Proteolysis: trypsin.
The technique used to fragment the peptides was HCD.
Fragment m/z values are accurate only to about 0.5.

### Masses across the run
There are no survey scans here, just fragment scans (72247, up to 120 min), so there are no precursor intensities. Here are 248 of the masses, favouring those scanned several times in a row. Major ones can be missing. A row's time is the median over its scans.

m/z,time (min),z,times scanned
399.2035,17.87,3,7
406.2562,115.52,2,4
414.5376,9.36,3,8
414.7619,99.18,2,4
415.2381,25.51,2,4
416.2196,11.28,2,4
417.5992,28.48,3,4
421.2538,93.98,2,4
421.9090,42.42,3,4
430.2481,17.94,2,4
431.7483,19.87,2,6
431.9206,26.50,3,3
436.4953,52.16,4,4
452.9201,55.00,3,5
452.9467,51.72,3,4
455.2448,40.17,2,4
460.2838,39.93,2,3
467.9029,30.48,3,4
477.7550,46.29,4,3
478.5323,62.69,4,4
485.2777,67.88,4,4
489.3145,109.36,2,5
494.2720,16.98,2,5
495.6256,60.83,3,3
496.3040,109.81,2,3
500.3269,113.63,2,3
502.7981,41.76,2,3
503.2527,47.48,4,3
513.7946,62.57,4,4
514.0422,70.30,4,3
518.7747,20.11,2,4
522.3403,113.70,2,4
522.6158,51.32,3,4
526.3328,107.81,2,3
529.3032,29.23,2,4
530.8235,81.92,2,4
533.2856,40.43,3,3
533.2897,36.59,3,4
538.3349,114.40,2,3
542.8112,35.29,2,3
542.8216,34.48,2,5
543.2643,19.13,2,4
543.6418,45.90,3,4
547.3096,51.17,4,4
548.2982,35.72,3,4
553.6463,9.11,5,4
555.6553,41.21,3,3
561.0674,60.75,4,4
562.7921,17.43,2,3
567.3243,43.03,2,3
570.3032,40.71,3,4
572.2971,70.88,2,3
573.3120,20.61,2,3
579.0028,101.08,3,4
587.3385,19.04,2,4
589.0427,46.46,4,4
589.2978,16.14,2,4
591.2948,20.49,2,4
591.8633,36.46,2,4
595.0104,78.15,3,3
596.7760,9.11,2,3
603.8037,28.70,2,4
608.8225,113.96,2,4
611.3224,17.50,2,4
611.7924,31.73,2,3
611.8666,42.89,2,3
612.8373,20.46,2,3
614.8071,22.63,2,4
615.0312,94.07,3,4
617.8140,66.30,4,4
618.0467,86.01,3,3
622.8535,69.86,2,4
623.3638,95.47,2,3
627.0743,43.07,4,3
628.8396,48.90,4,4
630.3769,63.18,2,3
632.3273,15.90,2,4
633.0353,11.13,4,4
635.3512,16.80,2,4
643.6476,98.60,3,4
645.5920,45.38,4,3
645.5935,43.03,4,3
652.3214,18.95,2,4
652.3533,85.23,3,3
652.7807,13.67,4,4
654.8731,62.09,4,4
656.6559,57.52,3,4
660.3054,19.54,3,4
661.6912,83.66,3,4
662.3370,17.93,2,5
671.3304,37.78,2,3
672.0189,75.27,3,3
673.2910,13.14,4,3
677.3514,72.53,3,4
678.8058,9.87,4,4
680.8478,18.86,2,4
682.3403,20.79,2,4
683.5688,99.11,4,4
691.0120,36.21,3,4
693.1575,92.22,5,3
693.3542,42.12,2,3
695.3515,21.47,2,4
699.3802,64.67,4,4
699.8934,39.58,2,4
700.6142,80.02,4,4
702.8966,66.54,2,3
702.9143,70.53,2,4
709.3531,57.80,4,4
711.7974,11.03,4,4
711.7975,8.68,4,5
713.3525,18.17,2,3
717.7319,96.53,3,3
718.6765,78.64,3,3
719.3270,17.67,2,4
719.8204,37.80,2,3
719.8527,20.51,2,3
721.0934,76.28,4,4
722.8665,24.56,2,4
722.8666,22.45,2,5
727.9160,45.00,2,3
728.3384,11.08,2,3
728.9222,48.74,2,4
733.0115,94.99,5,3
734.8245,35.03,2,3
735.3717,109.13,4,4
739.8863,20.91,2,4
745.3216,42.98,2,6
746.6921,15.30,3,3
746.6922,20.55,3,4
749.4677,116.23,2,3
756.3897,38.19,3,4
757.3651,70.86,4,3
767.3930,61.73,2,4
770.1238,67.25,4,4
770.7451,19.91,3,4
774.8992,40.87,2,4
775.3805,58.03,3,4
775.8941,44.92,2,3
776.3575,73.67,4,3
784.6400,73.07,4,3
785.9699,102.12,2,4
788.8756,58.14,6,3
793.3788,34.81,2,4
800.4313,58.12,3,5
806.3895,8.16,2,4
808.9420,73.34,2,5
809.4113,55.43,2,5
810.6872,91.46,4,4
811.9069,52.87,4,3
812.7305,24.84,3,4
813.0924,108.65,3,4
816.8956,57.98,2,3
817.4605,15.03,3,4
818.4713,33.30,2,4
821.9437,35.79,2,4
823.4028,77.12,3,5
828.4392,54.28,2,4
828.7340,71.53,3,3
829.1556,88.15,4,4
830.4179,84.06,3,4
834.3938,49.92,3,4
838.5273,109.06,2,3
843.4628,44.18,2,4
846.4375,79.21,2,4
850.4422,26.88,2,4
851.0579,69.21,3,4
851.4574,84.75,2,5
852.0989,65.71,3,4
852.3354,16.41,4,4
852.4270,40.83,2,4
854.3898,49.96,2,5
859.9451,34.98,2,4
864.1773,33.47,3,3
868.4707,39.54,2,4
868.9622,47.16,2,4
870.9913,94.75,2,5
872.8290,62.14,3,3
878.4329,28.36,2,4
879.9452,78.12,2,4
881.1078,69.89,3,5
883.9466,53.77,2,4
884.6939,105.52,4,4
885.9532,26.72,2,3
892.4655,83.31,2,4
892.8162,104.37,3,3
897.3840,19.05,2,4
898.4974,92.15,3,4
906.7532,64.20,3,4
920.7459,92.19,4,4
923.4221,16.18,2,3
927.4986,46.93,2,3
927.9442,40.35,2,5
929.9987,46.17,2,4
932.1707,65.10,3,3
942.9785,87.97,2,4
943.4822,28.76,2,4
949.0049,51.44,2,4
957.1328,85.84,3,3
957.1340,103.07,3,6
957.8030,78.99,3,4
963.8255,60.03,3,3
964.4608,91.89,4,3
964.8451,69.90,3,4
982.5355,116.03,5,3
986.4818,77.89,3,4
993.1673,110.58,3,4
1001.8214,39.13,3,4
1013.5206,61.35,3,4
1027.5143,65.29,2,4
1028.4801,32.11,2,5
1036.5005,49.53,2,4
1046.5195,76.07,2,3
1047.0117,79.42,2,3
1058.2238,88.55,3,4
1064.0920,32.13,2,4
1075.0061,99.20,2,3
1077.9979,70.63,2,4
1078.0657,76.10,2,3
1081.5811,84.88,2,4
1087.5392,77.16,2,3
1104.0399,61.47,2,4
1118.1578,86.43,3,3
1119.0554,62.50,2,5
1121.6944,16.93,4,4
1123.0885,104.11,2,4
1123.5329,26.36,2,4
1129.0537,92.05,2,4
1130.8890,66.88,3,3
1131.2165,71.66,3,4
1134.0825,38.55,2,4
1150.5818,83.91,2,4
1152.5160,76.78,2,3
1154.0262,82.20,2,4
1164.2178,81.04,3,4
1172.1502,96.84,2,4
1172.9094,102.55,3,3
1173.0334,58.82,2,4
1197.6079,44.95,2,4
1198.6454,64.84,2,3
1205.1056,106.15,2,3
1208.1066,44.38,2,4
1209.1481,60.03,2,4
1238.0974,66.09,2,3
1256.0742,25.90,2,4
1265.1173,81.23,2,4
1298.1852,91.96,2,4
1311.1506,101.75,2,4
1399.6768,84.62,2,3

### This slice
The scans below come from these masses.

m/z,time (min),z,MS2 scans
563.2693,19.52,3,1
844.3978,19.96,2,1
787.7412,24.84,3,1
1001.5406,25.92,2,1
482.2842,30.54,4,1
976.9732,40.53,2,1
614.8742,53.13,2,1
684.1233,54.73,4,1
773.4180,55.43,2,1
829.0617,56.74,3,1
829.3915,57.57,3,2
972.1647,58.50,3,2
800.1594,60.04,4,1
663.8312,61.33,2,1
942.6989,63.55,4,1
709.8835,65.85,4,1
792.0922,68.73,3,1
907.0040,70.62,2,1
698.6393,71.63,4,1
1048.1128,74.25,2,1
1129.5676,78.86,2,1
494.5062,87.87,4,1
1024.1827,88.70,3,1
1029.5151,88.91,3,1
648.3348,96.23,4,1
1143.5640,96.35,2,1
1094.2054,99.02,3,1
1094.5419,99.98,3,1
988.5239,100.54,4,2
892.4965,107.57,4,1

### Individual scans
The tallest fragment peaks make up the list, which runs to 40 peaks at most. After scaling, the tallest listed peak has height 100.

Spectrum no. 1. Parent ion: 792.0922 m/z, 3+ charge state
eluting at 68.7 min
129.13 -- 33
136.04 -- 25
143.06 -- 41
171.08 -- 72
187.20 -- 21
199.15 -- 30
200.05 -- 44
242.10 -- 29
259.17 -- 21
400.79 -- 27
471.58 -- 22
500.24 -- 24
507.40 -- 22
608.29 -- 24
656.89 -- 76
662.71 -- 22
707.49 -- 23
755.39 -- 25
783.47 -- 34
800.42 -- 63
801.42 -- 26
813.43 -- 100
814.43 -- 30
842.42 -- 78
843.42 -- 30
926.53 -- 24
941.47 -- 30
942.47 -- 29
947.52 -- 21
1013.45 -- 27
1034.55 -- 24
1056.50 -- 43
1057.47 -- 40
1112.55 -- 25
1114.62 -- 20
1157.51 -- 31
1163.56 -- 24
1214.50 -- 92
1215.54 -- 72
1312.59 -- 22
Best match: VKDDLQ[+0.9840]ELAVVESFPTKIEGR
Certainty: 70%
Alternatives: VKDDLQELAVVESFPTKIEGR with an M+1 precursor (confidence 5%)
Fragment matches, assuming the first:
  200.05 a2
  400.79 y7^2+
  471.58 b8^2+
  507.40 b9^2+
  800.42 y7
  801.42 y7 M+1
  947.52 y8
  1013.45 b9
  1034.55 y9
  1112.55 b10
  1163.56 y10

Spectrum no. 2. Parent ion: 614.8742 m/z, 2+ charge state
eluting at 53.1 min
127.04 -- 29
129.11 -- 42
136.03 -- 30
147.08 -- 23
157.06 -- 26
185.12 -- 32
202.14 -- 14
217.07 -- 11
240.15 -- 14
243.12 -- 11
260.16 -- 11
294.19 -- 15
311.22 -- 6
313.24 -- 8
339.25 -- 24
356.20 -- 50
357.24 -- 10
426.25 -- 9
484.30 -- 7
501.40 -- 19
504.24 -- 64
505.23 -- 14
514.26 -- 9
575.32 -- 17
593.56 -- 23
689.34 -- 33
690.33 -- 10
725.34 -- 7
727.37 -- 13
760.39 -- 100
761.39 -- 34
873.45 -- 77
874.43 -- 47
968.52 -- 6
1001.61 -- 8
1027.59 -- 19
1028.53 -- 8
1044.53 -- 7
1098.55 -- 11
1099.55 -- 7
Best match: LAK[+43.0058]LANAPFIK
Certainty: 85%
Alternatives: [+43.0058]-LAKLANAPFIK (confidence 5%)
Fragment matches, assuming the first:
  129.11 y1-H2O
  147.08 y1
  157.06 a2
  185.12 b2
  243.12 y2-NH3
  260.16 y2
  339.25 b3-NH3
  356.20 b3
  357.24 b3 M+1
  504.24 y4
  505.23 y4 M+1
  575.32 y5
  689.34 y6
  690.33 y6 M+1
  725.34 b7
  760.39 y7
  761.39 y7 M+1
  873.45 y8
  874.43 y8 M+1
  1027.59 y9-NH3
  1028.53 y9-NH3 M+1
  1044.53 y9
  1098.55 y10-NH3
  1099.55 y10-NH3 M+1

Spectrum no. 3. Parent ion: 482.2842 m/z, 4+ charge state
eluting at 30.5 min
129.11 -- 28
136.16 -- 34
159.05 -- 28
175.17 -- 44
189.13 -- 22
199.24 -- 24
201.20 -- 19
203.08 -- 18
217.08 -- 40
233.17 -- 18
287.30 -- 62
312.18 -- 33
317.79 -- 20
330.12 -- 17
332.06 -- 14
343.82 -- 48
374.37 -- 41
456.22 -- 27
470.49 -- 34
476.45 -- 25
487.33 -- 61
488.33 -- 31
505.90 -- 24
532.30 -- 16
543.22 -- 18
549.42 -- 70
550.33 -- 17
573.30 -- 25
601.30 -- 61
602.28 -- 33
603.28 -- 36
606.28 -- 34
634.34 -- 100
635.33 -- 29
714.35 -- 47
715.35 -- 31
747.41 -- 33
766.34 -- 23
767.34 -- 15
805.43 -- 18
Best match: EPFVELNRILEALKVR
Certainty: 90%
Fragment matches:
  175.17 y1
  199.24 a2
  374.37 b3
  549.42 y9^2+
  606.28 y10^2+ or b10^2+

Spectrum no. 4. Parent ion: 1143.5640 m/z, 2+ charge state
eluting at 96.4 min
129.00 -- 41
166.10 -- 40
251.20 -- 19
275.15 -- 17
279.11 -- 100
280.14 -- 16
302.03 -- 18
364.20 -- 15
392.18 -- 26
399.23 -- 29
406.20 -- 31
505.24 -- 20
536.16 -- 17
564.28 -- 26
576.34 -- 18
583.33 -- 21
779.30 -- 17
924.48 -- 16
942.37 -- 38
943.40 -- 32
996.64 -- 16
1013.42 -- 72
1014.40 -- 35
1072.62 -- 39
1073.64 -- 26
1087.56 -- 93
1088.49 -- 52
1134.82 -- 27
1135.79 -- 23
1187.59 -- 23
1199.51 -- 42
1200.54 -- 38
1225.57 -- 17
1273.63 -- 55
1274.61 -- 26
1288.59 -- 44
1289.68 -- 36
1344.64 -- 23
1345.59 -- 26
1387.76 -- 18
Best match: [+27.9949]-HLLGDTNYAWPTAEIAVMGAK
Certainty: 85%
Fragment matches:
  129.00 y1-H2O
  166.10 b1
  251.20 a2
  275.15 y3
  279.11 b2
  364.20 a3
  392.18 b3
  406.20 y4
  505.24 y5
  536.16 a5
  564.28 b5
  576.34 y6
  779.30 b7
  924.48 b8-H2O
  942.37 b8
  1013.42 b9
  1014.40 b9 M+1
  1087.56 y11
  1088.49 y11 M+1
  1134.82 precursor-H2O^2+
  1199.51 b10
  1200.54 b10 M+1
  1273.63 y12
  1274.61 y12 M+1
  1344.64 y13

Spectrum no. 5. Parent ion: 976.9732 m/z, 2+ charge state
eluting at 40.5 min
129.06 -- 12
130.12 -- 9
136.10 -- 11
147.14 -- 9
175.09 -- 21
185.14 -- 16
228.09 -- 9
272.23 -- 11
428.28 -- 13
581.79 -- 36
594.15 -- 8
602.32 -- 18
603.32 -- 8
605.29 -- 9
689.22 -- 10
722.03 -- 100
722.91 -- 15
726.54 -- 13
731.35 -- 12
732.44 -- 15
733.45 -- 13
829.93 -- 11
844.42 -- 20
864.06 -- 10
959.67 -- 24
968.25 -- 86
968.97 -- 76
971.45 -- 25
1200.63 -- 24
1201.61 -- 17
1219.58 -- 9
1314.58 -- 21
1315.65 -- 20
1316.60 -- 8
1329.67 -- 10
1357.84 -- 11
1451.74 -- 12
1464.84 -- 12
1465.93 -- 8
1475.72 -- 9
Best match: QMNQHNGWLLEGQIER
Certainty: 90%
Fragment matches:
  175.09 y1
  602.32 y5
  603.32 y5 M+1
  726.54 y12^2+
  731.35 y6
  844.42 y7
  968.25 precursor-H2O^2+
  1200.63 y10
  1201.61 y10 M+1
  1314.58 y11
  1315.65 y11 M+1
  1451.74 y12

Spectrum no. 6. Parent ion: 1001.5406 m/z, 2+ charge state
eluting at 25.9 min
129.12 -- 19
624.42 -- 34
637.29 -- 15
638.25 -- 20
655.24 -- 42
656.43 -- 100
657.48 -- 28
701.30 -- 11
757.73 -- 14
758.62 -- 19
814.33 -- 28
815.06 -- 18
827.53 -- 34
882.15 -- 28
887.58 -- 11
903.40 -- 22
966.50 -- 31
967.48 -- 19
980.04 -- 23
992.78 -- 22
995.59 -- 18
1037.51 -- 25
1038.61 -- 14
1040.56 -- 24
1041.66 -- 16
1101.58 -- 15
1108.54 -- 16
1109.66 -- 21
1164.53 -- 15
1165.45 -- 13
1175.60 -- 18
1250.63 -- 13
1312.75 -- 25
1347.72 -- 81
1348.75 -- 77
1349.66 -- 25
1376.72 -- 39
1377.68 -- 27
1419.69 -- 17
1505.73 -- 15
Best match: APAKESAPAAAAPAAQ[+0.9840]PALAAR
Certainty: 70%
Fragment matches:
  637.29 b7-H2O
  638.25 b7-NH3
  655.24 b7
  882.15 y19^2+
  966.50 y10
  967.48 y10 M+1
  992.78 precursor-H2O^2+
  1037.51 y11
  1038.61 y11 M+1
  1108.54 y12
  1250.63 y14
  1347.72 y15
  1348.75 y15 M+1
  1505.73 y17

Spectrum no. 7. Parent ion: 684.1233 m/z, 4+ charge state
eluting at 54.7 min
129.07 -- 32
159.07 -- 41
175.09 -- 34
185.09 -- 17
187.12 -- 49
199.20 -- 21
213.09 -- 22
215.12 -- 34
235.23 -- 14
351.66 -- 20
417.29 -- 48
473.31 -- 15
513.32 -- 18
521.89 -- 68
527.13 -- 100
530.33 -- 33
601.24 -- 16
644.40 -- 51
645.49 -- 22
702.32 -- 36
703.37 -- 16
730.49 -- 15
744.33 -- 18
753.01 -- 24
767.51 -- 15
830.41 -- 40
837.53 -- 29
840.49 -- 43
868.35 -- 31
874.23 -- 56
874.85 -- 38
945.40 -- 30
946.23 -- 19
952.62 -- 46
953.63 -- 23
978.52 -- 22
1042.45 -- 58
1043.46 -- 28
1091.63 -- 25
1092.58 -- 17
Best match: ITGTARPLPAIKAQDGTPDWNLIER
Certainty: 99%
Fragment matches:
  159.07 immonium W
  175.09 y1
  187.12 a2
  215.12 b2
  417.29 y3
  473.31 y7^2+
  513.32 y4-NH3
  521.89 y8^2+
  530.33 y4
  601.24 y10^2+ or b12-H2O^2+
  644.40 y5
  645.49 y5 M+1
  767.51 b15^2+
  830.41 y6
  837.53 b17-H2O^2+
  840.49 y23^3+
  874.23 y24^3+
  945.40 y7
  946.23 y7 M+1
  952.62 b19^2+
  978.52 b10
  1042.45 y8
  1043.46 y8 M+1
  1091.63 b11
  1092.58 b11 M+1

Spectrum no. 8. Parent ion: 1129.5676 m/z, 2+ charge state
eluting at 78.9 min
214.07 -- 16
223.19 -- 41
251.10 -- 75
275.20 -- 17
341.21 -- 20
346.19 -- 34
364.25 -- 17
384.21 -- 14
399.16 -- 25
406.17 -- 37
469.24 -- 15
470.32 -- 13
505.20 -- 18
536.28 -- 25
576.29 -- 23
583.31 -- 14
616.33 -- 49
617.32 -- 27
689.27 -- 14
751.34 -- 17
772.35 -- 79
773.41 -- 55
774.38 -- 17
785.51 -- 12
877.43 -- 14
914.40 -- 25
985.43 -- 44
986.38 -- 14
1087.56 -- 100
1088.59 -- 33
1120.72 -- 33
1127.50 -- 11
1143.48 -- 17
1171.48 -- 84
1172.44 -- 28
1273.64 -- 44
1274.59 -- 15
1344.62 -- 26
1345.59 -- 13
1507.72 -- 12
Relative to scan 4, the neutral mass is about 27.99 Da lighter. The peaks in common include scan 4's y3, y4, y5, y6, y11, y12 and y13. Moved by the same mass: that scan's b2 to 251.10, b3 to 364.25, b5 to 536.28, b7 to 751.34, b8 to 914.40.
Best match: HLLGDTNYAWPTAEIAVMGAK
Certainty: 99%
Fragment matches:
  223.19 a2
  251.10 b2
  275.20 y3
  346.19 b3-H2O
  364.25 b3
  406.17 y4
  505.20 y5
  536.28 b5
  576.29 y6
  689.27 y7
  751.34 b7
  785.51 b14^2+
  877.43 b16^2+
  914.40 b8
  985.43 b9
  986.38 b9 M+1
  1087.56 y11
  1088.59 y11 M+1
  1120.72 precursor-H2O^2+
  1143.48 a10
  1171.48 b10
  1172.44 b10 M+1
  1273.64 y12
  1274.59 y12 M+1
  1344.62 y13
  1345.59 y13 M+1
  1507.72 y14

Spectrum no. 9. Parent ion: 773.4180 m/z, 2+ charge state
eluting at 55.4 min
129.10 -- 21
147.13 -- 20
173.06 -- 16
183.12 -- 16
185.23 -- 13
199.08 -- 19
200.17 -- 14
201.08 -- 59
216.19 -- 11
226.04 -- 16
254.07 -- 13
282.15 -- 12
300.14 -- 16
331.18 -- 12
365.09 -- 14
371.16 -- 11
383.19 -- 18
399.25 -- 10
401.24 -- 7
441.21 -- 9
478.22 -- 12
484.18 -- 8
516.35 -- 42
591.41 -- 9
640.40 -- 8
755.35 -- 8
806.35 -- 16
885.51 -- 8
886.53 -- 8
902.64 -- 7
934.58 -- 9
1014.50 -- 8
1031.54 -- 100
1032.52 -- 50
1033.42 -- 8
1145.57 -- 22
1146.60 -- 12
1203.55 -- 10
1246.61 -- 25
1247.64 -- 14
Best match: Q[+0.9840]AVTNPQNTLFAIK
Certainty: 98%
Fragment matches:
  129.10 y1-H2O
  147.13 y1
  173.06 a2
  183.12 b2-H2O
  201.08 b2
  282.15 b3-H2O
  300.14 b3
  331.18 y3
  383.19 b4-H2O
  401.24 b4
  478.22 y4
  516.35 y9^2+
  591.41 y5
  806.35 y7
  934.58 y8
  1014.50 y9-NH3
  1031.54 y9
  1032.52 y9 M+1
  1145.57 y10
  1146.60 y10 M+1
  1246.61 y11
  1247.64 y11 M+1

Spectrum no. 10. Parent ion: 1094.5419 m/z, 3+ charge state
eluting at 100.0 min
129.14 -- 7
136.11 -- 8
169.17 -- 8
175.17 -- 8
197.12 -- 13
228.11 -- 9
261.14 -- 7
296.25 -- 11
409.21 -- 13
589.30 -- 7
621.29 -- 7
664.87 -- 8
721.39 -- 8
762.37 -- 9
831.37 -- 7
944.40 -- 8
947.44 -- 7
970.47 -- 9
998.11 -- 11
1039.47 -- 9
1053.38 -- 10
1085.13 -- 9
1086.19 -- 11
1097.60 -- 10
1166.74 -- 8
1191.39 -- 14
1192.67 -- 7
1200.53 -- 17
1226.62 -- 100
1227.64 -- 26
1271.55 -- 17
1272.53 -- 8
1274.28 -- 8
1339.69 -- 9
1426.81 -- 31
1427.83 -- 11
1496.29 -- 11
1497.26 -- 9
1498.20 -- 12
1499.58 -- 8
Best match: SLIAGHM[+15.9949]TEIMQLLNLDLADDSLMETPHR with an M+1 precursor
Certainty: 50%
Alternatives: SLIAGHMTEIM[+15.9949]QLLNLDLADDSLMETPHR with an M+1 precursor (confidence 35%)
Fragment matches, assuming the first:
  175.17 y1
  296.25 b3-H2O
  409.21 y3
  621.29 y5-H2O
  664.87 b12^2+
  721.39 b13^2+
  947.44 y24^3+
  970.47 y8
  1097.60 y19-H2O^2+
  1200.53 y10 or b11
  1271.55 y11
  1272.53 y11 M+1
  1499.58 y13

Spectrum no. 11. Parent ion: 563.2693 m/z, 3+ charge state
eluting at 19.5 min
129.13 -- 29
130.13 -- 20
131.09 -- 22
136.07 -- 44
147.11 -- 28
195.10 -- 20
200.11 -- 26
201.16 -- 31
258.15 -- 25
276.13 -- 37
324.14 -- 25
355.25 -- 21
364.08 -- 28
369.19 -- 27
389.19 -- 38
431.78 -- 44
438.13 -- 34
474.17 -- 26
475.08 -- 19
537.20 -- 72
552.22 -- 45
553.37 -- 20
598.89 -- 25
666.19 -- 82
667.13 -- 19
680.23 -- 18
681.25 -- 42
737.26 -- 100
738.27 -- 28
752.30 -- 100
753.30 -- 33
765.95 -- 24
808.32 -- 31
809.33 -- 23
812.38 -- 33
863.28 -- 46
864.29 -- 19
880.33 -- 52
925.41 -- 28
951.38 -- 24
Best match: GHQDVEAAQAEYVE[+14.0157]K
Certainty: 15%
Alternatives: GHQDVEAAQAE[+14.0157]YVEK (confidence 15%)
Fragment matches, assuming the first:
  129.13 y1-H2O
  136.07 immonium Y
  147.11 y1
  195.10 b2 or y3^2+
  369.19 b7^2+
  389.19 y3
  438.13 b4
  537.20 b5
  552.22 y4
  553.37 y4 M+1
  666.19 b6
  667.13 b6 M+1
  681.25 y5
  737.26 b7
  738.27 b7 M+1
  752.30 y6
  753.30 y6 M+1
  808.32 b8
  880.33 y7
  951.38 y8

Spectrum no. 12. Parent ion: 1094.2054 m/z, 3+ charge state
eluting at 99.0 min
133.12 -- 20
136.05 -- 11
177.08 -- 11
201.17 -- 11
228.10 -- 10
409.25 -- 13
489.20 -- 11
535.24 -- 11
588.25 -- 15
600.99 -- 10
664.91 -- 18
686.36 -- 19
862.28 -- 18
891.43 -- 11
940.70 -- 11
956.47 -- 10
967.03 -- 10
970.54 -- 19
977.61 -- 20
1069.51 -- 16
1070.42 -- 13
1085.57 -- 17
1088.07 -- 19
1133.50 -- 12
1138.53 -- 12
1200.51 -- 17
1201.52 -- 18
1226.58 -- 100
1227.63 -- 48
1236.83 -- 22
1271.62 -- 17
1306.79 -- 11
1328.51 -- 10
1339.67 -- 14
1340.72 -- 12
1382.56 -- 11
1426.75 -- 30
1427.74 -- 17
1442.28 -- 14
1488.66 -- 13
Best match: SLIAGHM[+15.9949]TEIMQLLNLDLADDSLMETPHR
Certainty: 90%
Fragment matches:
  201.17 b2
  409.25 y3
  535.24 b10^2+
  600.99 b11^2+ or y10^2+
  664.91 b12^2+
  891.43 b16^2+
  956.47 b9
  970.54 y8
  1069.51 b10
  1070.42 b10 M+1
  1085.57 y9
  1200.51 y10
  1271.62 y11
  1328.51 b12

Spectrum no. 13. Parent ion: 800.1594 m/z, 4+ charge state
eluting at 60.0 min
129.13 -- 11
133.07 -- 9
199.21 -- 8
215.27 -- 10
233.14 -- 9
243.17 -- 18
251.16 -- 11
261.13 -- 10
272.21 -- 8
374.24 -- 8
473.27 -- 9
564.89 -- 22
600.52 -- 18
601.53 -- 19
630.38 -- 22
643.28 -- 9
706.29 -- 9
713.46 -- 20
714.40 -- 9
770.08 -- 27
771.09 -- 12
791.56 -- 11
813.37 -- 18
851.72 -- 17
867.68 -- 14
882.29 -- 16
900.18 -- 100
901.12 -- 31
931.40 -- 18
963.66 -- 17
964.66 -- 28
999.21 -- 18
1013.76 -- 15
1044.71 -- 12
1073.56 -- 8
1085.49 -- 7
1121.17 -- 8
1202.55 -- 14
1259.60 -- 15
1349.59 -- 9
Best match: IELSSAQQTDVNLPYITADATGPK[+42.0106]HMNIK
Certainty: 30%
Fragment matches:
  129.13 y1-H2O
  215.27 a2
  243.17 b2
  374.24 y3
  600.52 y16^3+
  601.53 b6
  713.46 y13^2+
  770.08 y14^2+
  851.72 y15^2+
  900.18 y16^2+
  1013.76 y18^2+
  1073.56 b10

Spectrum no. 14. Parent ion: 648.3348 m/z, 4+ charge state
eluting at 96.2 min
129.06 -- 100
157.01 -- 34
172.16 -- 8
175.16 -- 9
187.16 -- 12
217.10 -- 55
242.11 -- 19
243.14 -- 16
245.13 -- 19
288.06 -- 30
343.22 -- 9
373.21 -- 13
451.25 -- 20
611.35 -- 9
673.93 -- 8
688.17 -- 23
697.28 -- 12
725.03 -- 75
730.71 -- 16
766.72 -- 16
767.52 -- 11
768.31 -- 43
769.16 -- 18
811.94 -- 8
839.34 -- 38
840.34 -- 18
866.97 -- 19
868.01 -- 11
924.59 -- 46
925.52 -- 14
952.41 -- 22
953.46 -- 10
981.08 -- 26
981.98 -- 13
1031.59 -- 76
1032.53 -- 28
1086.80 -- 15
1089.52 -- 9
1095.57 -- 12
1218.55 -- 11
Best match: GVMLQTLDSLWKEHLAAMDYLR
Certainty: 99%
Fragment matches:
  129.06 a2
  157.01 b2
  175.16 y1
  288.06 b3 or y2
  451.25 y3
  673.93 y11^2+
  688.17 y17^3+
  697.28 y5
  730.71 y18^3+
  766.72 y12^2+
  768.31 y6
  769.16 y6 M+1
  839.34 y7
  866.97 y14^2+
  924.59 y15^2+
  952.41 y8
  953.46 y8 M+1
  981.08 y16^2+
  1031.59 y17^2+
  1089.52 y9
  1095.57 y18^2+
  1218.55 y10

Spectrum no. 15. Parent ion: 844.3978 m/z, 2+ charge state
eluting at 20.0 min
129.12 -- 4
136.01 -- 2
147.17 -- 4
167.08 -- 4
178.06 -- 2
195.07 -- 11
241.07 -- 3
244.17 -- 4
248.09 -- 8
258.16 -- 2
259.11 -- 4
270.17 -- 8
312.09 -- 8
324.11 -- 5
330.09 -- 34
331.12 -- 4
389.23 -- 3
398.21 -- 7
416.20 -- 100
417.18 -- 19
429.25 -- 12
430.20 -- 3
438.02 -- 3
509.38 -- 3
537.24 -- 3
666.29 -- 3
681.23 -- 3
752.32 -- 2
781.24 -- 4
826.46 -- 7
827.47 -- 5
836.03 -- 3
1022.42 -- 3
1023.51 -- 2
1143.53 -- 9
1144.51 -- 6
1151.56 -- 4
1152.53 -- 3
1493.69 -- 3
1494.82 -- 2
Best match: GHQDVEAAQAE[+14.0157]YVEK
Certainty: 20%
Alternatives: GHQDVEAAQAEYVE[+14.0157]K (confidence 10%)
Fragment matches, assuming the first:
  129.12 y1-H2O
  136.01 immonium Y
  147.17 y1
  167.08 a2
  178.06 b2-NH3
  195.07 b2
  258.16 y2-H2O
  259.11 y2-NH3
  438.02 b4
  509.38 a5
  537.24 b5
  666.29 b6
  681.23 y5
  752.32 y6
  1022.42 y9
  1151.56 y10
  1152.53 y10 M+1
  1493.69 y13
  1494.82 y13 M+1

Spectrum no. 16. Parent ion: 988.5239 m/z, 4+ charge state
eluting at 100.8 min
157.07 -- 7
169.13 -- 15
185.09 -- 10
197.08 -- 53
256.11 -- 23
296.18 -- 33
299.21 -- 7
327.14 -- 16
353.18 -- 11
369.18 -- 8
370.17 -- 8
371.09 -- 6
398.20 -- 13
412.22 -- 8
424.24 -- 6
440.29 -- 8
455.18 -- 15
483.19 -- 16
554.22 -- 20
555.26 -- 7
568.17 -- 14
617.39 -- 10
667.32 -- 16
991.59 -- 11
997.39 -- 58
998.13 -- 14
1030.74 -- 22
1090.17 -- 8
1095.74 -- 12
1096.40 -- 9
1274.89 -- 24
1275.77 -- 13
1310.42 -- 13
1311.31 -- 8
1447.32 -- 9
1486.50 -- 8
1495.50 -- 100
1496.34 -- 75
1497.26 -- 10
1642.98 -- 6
Best match: no reliable match

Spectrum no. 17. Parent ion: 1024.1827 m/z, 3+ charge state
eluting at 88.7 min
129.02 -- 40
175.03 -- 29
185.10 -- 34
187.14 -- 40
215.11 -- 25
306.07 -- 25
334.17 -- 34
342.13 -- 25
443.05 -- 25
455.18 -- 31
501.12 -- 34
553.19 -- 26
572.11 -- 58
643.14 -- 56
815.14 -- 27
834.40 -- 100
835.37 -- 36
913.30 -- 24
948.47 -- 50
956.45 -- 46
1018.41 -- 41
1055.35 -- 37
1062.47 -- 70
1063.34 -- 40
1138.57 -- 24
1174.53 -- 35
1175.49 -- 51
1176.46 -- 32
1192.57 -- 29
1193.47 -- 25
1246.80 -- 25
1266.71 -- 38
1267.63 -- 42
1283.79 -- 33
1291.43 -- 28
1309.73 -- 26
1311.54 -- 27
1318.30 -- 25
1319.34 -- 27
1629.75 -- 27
Best match: IAIMQNGEVVQVGTPDEIINNPANDYVR with an M+1 precursor
Certainty: 45%
Alternatives: IAIMQNGEVVQVGTPDEILNNPANDYVR with an M+1 precursor (confidence 45%)
Fragment matches, assuming the first:
  175.03 y1
  185.10 b2
  215.11 b4^2+
  815.14 y14^2+
  834.40 y7
  835.37 y7 M+1
  948.47 y8
  956.45 b9
  1062.47 y9
  1063.34 y9 M+1
  1175.49 y10
  1176.46 y10 M+1
  1629.75 y14

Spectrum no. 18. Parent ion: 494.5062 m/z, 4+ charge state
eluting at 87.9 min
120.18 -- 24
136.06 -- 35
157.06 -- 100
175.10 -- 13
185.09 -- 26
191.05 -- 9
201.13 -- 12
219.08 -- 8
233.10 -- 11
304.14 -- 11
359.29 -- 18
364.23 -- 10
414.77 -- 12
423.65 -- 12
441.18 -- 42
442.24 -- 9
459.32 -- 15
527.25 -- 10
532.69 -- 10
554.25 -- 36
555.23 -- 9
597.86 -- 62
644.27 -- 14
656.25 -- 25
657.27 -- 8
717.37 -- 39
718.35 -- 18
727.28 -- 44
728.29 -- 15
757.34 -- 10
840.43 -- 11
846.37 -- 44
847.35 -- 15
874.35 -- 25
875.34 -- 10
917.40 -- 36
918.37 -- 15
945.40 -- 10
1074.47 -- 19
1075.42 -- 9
Best match: ALADRLAEAFAEYLHER
Certainty: 90%
Alternatives: AIADRLAEAFAEYLHER (confidence 5%)
Fragment matches, assuming the first:
  120.18 immonium F
  136.06 immonium Y
  157.06 a2 or y1-H2O
  175.10 y1
  185.09 b2
  304.14 y2
  359.29 y5^2+
  423.65 y6^2+
  441.18 y3
  442.24 y3 M+1
  459.32 y7^2+
  527.25 b5
  532.69 y8^2+
  554.25 y4
  555.23 y4 M+1
  597.86 y15^3+
  717.37 y5
  718.35 y5 M+1
  840.43 b8
  846.37 y6
  847.35 y6 M+1
  917.40 y7
  918.37 y7 M+1

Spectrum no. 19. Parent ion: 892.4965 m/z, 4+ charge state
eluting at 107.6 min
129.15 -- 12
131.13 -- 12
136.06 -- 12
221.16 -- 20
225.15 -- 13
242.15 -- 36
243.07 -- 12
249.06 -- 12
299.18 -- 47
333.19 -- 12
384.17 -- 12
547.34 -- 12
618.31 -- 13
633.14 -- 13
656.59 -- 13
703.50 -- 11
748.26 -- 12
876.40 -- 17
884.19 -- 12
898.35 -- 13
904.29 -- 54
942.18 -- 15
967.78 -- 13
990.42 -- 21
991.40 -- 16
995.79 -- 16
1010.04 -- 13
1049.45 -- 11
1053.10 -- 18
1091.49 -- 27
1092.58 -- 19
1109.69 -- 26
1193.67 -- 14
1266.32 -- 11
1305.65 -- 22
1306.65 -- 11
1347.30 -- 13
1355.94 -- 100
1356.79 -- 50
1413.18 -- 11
Best match: unidentified

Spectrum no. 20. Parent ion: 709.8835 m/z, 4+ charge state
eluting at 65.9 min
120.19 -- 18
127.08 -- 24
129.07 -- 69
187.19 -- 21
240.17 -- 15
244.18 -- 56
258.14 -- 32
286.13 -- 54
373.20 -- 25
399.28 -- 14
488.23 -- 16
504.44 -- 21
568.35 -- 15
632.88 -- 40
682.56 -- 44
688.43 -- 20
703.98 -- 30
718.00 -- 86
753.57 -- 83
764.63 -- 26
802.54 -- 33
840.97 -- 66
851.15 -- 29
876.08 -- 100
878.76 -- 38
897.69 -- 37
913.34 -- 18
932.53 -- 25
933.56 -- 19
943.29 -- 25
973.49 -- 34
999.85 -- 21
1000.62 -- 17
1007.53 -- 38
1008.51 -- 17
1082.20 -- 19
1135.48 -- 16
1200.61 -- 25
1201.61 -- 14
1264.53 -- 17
Best match: none found

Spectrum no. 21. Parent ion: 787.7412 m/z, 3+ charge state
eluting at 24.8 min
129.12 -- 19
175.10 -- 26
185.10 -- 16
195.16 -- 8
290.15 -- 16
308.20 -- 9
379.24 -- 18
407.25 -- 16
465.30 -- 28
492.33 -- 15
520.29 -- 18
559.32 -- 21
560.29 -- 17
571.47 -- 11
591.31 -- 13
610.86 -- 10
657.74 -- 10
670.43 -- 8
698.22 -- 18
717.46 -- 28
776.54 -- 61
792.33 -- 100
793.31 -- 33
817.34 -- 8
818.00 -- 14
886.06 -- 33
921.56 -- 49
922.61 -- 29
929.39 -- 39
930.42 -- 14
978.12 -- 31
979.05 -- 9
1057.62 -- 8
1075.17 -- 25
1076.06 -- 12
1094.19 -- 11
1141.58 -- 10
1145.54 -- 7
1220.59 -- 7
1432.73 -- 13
Best match: VIGHLAHGNLEYKHPYLEDR
Certainty: 99%
Fragment matches:
  175.10 y1
  185.10 a2
  195.16 b2-H2O
  290.15 y2
  379.24 a4
  407.25 b4
  465.30 y7^2+
  492.33 a5
  520.29 b5
  571.47 b11^2+
  591.31 b6
  610.86 y9^2+ or b16^3+
  698.22 y17^3+
  776.54 b14-H2O^2+
  792.33 y6
  793.31 y6 M+1
  817.34 y13^2+
  886.06 y14^2+
  921.56 y15^2+
  929.39 y7
  930.42 y7 M+1
  978.12 y16^2+
  1057.62 y8
  1075.17 y18^2+
  1094.19 b19^2+
  1141.58 b11
  1220.59 y9
  1432.73 b13

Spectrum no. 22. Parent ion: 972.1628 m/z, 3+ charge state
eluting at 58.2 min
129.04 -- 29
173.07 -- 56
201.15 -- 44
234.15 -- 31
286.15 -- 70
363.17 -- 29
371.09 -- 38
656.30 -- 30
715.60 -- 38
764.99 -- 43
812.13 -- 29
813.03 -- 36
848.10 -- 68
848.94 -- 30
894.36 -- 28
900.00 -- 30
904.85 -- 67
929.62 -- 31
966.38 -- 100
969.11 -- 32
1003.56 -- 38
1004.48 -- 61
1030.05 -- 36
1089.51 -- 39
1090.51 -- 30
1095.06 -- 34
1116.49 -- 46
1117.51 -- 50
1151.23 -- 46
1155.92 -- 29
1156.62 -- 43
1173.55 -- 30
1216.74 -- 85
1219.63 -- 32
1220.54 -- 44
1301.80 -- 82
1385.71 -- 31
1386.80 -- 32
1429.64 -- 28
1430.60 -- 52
Best match: RLAAEDVTFIGPDTHAIQ[+0.9840]AMGDKIESK
Certainty: 45%
Alternatives: RLAAEDVTFIGPDTHAIQAMGDKIESK with an M+1 precursor (confidence 5%)
Fragment matches, assuming the first:
  129.04 a1 or y1-H2O
  234.15 y2
  363.17 y3
  656.30 b6
  812.13 b15^2+
  848.10 b16^2+
  894.36 b25^3+
  900.00 y17^2+
  904.85 b17^2+
  966.38 precursor-H2O^3+
  969.11 b18^2+
  1003.56 b9
  1004.48 b19^2+
  1030.05 y19^2+
  1116.49 b10
  1155.92 b22^2+
  1173.55 b11
  1220.54 y11
  1385.71 b13
  1386.80 b13 M+1

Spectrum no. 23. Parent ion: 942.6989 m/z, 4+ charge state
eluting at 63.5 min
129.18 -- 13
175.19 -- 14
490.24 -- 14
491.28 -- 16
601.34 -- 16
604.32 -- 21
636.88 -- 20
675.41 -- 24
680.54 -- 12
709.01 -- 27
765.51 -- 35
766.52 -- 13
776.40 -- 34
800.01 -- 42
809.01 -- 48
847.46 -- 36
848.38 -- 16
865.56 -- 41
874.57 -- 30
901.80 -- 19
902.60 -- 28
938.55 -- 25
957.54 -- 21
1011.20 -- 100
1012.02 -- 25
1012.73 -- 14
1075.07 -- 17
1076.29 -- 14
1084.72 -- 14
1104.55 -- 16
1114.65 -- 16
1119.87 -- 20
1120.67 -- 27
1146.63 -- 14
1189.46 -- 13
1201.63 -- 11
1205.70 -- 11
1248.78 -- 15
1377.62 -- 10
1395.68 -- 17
Best match: TTESQTHREMASGLSMPVGFKN[+0.9840]GTDGSLATAINAMR
Certainty: 75%
Fragment matches:
  175.19 y1
  491.28 y4
  601.34 b10^2+
  604.32 y5
  636.88 b11^2+
  675.41 y6
  680.54 b12^2+
  709.01 b13^2+
  765.51 b14^2+
  776.40 y7
  800.01 b15-H2O^2+
  809.01 b15^2+
  847.46 y8
  848.38 y8 M+1
  865.56 b16-H2O^2+
  874.57 b16^2+
  938.55 precursor-H2O^4+
  1011.20 y20^2+
  1104.55 y11
  1119.87 y22^2+
  1189.46 y34^3+
  1201.63 b10 or y12-H2O
  1248.78 y25^2+
  1377.62 y14
  1395.68 b27-H2O^2+

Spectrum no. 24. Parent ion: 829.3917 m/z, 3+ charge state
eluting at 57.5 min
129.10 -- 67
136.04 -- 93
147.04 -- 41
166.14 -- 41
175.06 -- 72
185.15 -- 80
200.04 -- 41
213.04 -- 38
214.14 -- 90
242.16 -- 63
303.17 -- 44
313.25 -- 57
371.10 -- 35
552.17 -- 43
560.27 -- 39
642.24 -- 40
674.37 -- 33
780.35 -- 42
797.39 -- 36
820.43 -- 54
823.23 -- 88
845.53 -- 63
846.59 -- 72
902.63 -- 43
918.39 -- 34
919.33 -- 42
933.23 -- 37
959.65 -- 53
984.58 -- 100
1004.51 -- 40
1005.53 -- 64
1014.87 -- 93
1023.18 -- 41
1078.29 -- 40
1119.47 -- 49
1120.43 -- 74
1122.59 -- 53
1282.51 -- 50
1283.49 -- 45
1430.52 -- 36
Best match: QLAQQLNMEFYDSDQ[+0.9840]EIEKR
Certainty: 85%
Alternatives: QLAQQLN[+0.9840]MEFYDSDQEIEKR (confidence 5%)
Fragment matches, assuming the first:
  136.04 immonium Y
  175.06 y1
  214.14 a2
  242.16 b2
  303.17 y2
  313.25 b3
  642.24 y10^2+
  674.37 y5
  780.35 y12^2+
  918.39 y7
  959.65 y15^2+
  1005.53 y8
  1120.43 y9
  1430.52 y11

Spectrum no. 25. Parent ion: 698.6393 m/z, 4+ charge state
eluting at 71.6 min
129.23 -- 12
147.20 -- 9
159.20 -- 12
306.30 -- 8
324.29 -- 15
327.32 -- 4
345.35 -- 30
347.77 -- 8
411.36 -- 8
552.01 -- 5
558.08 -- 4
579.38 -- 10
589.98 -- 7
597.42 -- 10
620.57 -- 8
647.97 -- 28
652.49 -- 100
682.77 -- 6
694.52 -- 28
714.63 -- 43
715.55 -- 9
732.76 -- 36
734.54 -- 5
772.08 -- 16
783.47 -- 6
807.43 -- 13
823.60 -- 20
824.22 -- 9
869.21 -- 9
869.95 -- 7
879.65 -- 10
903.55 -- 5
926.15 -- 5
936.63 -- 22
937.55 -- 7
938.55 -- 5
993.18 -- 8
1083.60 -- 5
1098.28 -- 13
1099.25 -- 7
Best match: SVHSSVPLLNSKDPIDRIIEFVPTK
Certainty: 99%
Fragment matches:
  129.23 y1-H2O
  147.20 y1
  159.20 a2
  306.30 b3-H2O
  324.29 b3
  327.32 y3-H2O
  345.35 y3
  347.77 b7^2+
  411.36 b4
  579.38 b6-H2O
  597.42 b6
  714.63 y12^2+
  732.76 y19^3+
  734.54 b20^3+
  772.08 y13^2+
  807.43 b8
  823.60 y22^3+
  879.65 y15^2+
  936.63 y16^2+
  993.18 y17^2+
  1098.28 y19^2+

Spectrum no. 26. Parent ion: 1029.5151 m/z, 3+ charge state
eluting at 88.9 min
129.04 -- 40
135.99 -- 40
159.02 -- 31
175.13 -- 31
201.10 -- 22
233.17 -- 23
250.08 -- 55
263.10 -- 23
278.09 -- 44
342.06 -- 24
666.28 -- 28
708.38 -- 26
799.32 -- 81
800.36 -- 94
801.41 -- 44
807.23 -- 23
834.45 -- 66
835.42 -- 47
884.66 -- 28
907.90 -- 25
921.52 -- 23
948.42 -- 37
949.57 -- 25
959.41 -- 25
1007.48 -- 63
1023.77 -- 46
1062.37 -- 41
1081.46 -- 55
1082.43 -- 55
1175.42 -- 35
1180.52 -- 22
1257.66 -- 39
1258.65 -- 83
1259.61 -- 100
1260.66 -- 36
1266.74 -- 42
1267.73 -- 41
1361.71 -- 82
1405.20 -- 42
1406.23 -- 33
Best match: IAIM[+15.9949]QNGEVVQVGTPDEIINNPANDYVR with an M+1 precursor
Certainty: 25%
Alternatives: IAIM[+15.9949]QNGEVVQVGTPDEILNNPANDYVR with an M+1 precursor (confidence 25%)
Fragment matches, assuming the first:
  135.99 immonium Y
  175.13 y1
  666.28 y5
  834.45 y7
  948.42 y8
  949.57 y8 M+1
  1062.37 y9
  1175.42 y10
  1258.65 b24-H2O^2+

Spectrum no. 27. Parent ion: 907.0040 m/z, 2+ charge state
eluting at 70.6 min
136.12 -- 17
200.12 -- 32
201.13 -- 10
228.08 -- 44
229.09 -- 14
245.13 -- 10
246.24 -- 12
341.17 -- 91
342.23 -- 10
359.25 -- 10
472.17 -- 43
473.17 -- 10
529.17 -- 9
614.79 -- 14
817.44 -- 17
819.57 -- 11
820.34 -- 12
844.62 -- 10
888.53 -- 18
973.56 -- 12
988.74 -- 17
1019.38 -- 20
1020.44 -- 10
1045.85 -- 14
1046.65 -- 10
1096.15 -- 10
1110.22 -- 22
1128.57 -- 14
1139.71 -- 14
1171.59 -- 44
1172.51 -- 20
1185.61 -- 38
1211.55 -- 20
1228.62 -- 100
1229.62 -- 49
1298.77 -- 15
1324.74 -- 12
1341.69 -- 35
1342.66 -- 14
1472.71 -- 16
Best match: NILMIGPTGVGK[+43.0058]TEIAR
Certainty: 70%
Fragment matches:
  200.12 a2
  228.08 b2
  246.24 y2
  341.17 b3
  359.25 y3
  472.17 b4
  473.17 b4 M+1
  614.79 y12^2+
  817.44 y7
  973.56 y9
  1171.59 y11
  1172.51 y11 M+1
  1211.55 y12-NH3
  1228.62 y12
  1229.62 y12 M+1
  1324.74 y13-NH3
  1341.69 y13
  1342.66 y13 M+1
  1472.71 y14

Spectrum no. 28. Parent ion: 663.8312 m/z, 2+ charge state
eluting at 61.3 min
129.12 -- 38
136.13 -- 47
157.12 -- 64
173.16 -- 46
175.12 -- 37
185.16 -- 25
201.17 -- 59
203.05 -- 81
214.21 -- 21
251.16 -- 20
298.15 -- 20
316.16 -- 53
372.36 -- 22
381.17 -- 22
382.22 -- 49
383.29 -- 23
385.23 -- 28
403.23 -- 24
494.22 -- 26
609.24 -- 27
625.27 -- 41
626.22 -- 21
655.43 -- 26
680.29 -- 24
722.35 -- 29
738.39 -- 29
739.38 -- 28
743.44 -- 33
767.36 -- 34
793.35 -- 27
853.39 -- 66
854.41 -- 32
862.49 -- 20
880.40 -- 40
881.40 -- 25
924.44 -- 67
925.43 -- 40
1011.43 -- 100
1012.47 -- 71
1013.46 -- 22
Best match: SDLSADINEHLI
Certainty: 99%
Fragment matches:
  175.12 a2
  185.16 b2-H2O
  203.05 b2
  298.15 b3-H2O
  316.16 b3
  382.22 y3
  385.23 b4-H2O
  403.23 b4
  494.22 y4-NH3
  625.27 y5
  626.22 y5 M+1
  738.39 y6
  853.39 y7
  854.41 y7 M+1
  924.44 y8
  925.43 y8 M+1
  1011.43 y9
  1012.47 y9 M+1

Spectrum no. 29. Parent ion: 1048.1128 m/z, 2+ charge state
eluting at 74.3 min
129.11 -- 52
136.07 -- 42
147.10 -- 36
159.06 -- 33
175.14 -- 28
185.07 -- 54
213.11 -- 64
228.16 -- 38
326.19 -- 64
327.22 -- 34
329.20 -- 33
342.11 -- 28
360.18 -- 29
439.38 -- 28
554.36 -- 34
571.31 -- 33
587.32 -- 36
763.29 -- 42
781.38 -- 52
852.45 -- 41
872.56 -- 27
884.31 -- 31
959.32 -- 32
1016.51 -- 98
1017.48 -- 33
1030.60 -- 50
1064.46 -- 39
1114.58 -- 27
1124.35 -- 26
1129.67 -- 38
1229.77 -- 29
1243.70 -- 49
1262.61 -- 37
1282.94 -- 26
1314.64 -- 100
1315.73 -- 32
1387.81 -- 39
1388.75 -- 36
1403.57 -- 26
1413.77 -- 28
Best match: VILLDKVANLGSLGDQVNVK
Certainty: 99%
Fragment matches:
  129.11 y1-H2O
  147.10 y1
  185.07 a2
  213.11 b2
  228.16 y2-H2O
  326.19 b3
  342.11 y3-H2O
  360.18 y3
  439.38 b4
  554.36 b5
  587.32 y5
  781.38 b7
  852.45 b8
  872.56 y8
  1016.51 y10
  1017.48 y10 M+1
  1129.67 y11
  1243.70 y12
  1314.64 y13
  1315.73 y13 M+1
  1413.77 y14

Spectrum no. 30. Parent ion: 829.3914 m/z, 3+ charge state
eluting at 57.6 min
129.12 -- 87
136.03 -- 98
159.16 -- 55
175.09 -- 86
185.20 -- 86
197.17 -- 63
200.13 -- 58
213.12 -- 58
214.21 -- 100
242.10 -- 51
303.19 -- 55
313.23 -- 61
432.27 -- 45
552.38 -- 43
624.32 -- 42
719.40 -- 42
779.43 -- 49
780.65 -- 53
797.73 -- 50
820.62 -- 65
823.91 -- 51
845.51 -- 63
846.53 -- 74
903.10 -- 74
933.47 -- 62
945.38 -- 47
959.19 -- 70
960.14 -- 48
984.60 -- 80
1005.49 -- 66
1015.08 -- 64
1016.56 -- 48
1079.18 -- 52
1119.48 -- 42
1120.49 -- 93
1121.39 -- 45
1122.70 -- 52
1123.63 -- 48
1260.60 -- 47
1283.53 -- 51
Same precursor as scan 24 and at about the same time. Recurring here: scan 24's b2, b3, y1, y2, y8, y9 and y12^2+.
Best match: QLAQQLNMEFYDSDQ[+0.9840]EIEKR
Certainty: 90%
Fragment matches:
  136.03 immonium Y
  175.09 y1
  214.21 a2
  242.10 b2
  303.19 y2
  313.23 b3
  432.27 y3
  779.43 b7-NH3
  780.65 y12^2+
  903.10 y14^2+
  1005.49 y8
  1120.49 y9
  1121.39 y9 M+1
  1283.53 y10

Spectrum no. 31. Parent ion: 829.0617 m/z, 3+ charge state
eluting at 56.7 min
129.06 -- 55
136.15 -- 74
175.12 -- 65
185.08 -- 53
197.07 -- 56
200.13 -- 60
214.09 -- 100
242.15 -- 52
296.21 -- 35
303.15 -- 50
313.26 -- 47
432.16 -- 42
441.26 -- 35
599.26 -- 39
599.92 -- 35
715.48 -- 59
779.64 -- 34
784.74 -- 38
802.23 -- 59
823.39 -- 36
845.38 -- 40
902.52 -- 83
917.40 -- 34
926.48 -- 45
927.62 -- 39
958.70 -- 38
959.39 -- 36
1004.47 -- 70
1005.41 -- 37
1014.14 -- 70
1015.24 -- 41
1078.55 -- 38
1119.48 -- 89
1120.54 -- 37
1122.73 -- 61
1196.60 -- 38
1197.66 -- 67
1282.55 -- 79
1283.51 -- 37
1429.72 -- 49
Relative to scan 30, the neutral mass is about 0.99 Da lighter. Shared peaks include that scan's b2, b3, y1, y2 and y3.
Best match: QLAQQLNMEFYDSDQEIEKR
Certainty: 99%
Fragment matches:
  136.15 immonium Y
  175.12 y1
  214.09 a2
  242.15 b2
  303.15 y2
  313.26 b3
  432.16 y3
  441.26 b4
  715.48 y11^2+
  779.64 y12^2+
  784.74 b13^2+
  823.39 precursor-H2O^3+
  845.38 y13^2+
  902.52 y14^2+
  917.40 y7
  959.39 y15^2+
  1004.47 y8
  1005.41 y8 M+1
  1119.48 y9
  1120.54 y9 M+1
  1122.73 y18^2+
  1282.55 y10
  1283.51 y10 M+1
  1429.72 y11

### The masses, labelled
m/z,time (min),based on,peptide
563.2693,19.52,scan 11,GHQDVEAAQAEYVE[+14.0157]K (only a guess)
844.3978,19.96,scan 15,GHQDVEAAQAE[+14.0157]YVEK (only a guess)
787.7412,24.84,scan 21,VIGHLAHGNLEYKHPYLEDR
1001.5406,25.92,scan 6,APAKESAPAAAAPAAQ[+0.9840]PALAAR (uncertain)
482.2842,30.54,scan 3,EPFVELNRILEALKVR
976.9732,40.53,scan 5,QMNQHNGWLLEGQIER
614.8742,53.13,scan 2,LAK[+43.0058]LANAPFIK (site uncertain)
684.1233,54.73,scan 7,ITGTARPLPAIKAQDGTPDWNLIER
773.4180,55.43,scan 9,Q[+0.9840]AVTNPQNTLFAIK
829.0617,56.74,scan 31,QLAQQLNMEFYDSDQEIEKR
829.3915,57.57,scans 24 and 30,QLAQQLNMEFYDSDQ[+0.9840]EIEKR
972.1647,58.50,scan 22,RLAAEDVTFIGPDTHAIQ[+0.9840]AMGDKIESK (only a guess)
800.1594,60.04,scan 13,IELSSAQQTDVNLPYITADATGPK[+42.0106]HMNIK (only a guess)
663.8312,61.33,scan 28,SDLSADINEHLI
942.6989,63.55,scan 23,TTESQTHREMASGLSMPVGFKN[+0.9840]GTDGSLATAINAMR (uncertain)
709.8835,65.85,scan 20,unassigned
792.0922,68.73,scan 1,VKDDLQ[+0.9840]ELAVVESFPTKIEGR (uncertain)
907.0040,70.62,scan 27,NILMIGPTGVGK[+43.0058]TEIAR (uncertain)
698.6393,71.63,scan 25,SVHSSVPLLNSKDPIDRIIEFVPTK
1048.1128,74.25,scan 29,VILLDKVANLGSLGDQVNVK
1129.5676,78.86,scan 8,HLLGDTNYAWPTAEIAVMGAK
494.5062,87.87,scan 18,ALADRLAEAFAEYLHER
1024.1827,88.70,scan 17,IAIMQNGEVVQVGTPDEIINNPANDYVR with an M+1 precursor (I or L uncertain)
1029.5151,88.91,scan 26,IAIM[+15.9949]QNGEVVQVGTPDEIINNPANDYVR with an M+1 precursor (only a guess)
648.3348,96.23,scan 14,GVMLQTLDSLWKEHLAAMDYLR
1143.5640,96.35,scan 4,[+27.9949]-HLLGDTNYAWPTAEIAVMGAK
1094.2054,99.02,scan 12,SLIAGHM[+15.9949]TEIMQLLNLDLADDSLMETPHR
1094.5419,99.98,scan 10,SLIAGHM[+15.9949]TEIMQLLNLDLADDSLMETPHR with an M+1 precursor (site uncertain)
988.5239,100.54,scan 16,unassigned
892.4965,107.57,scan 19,unassigned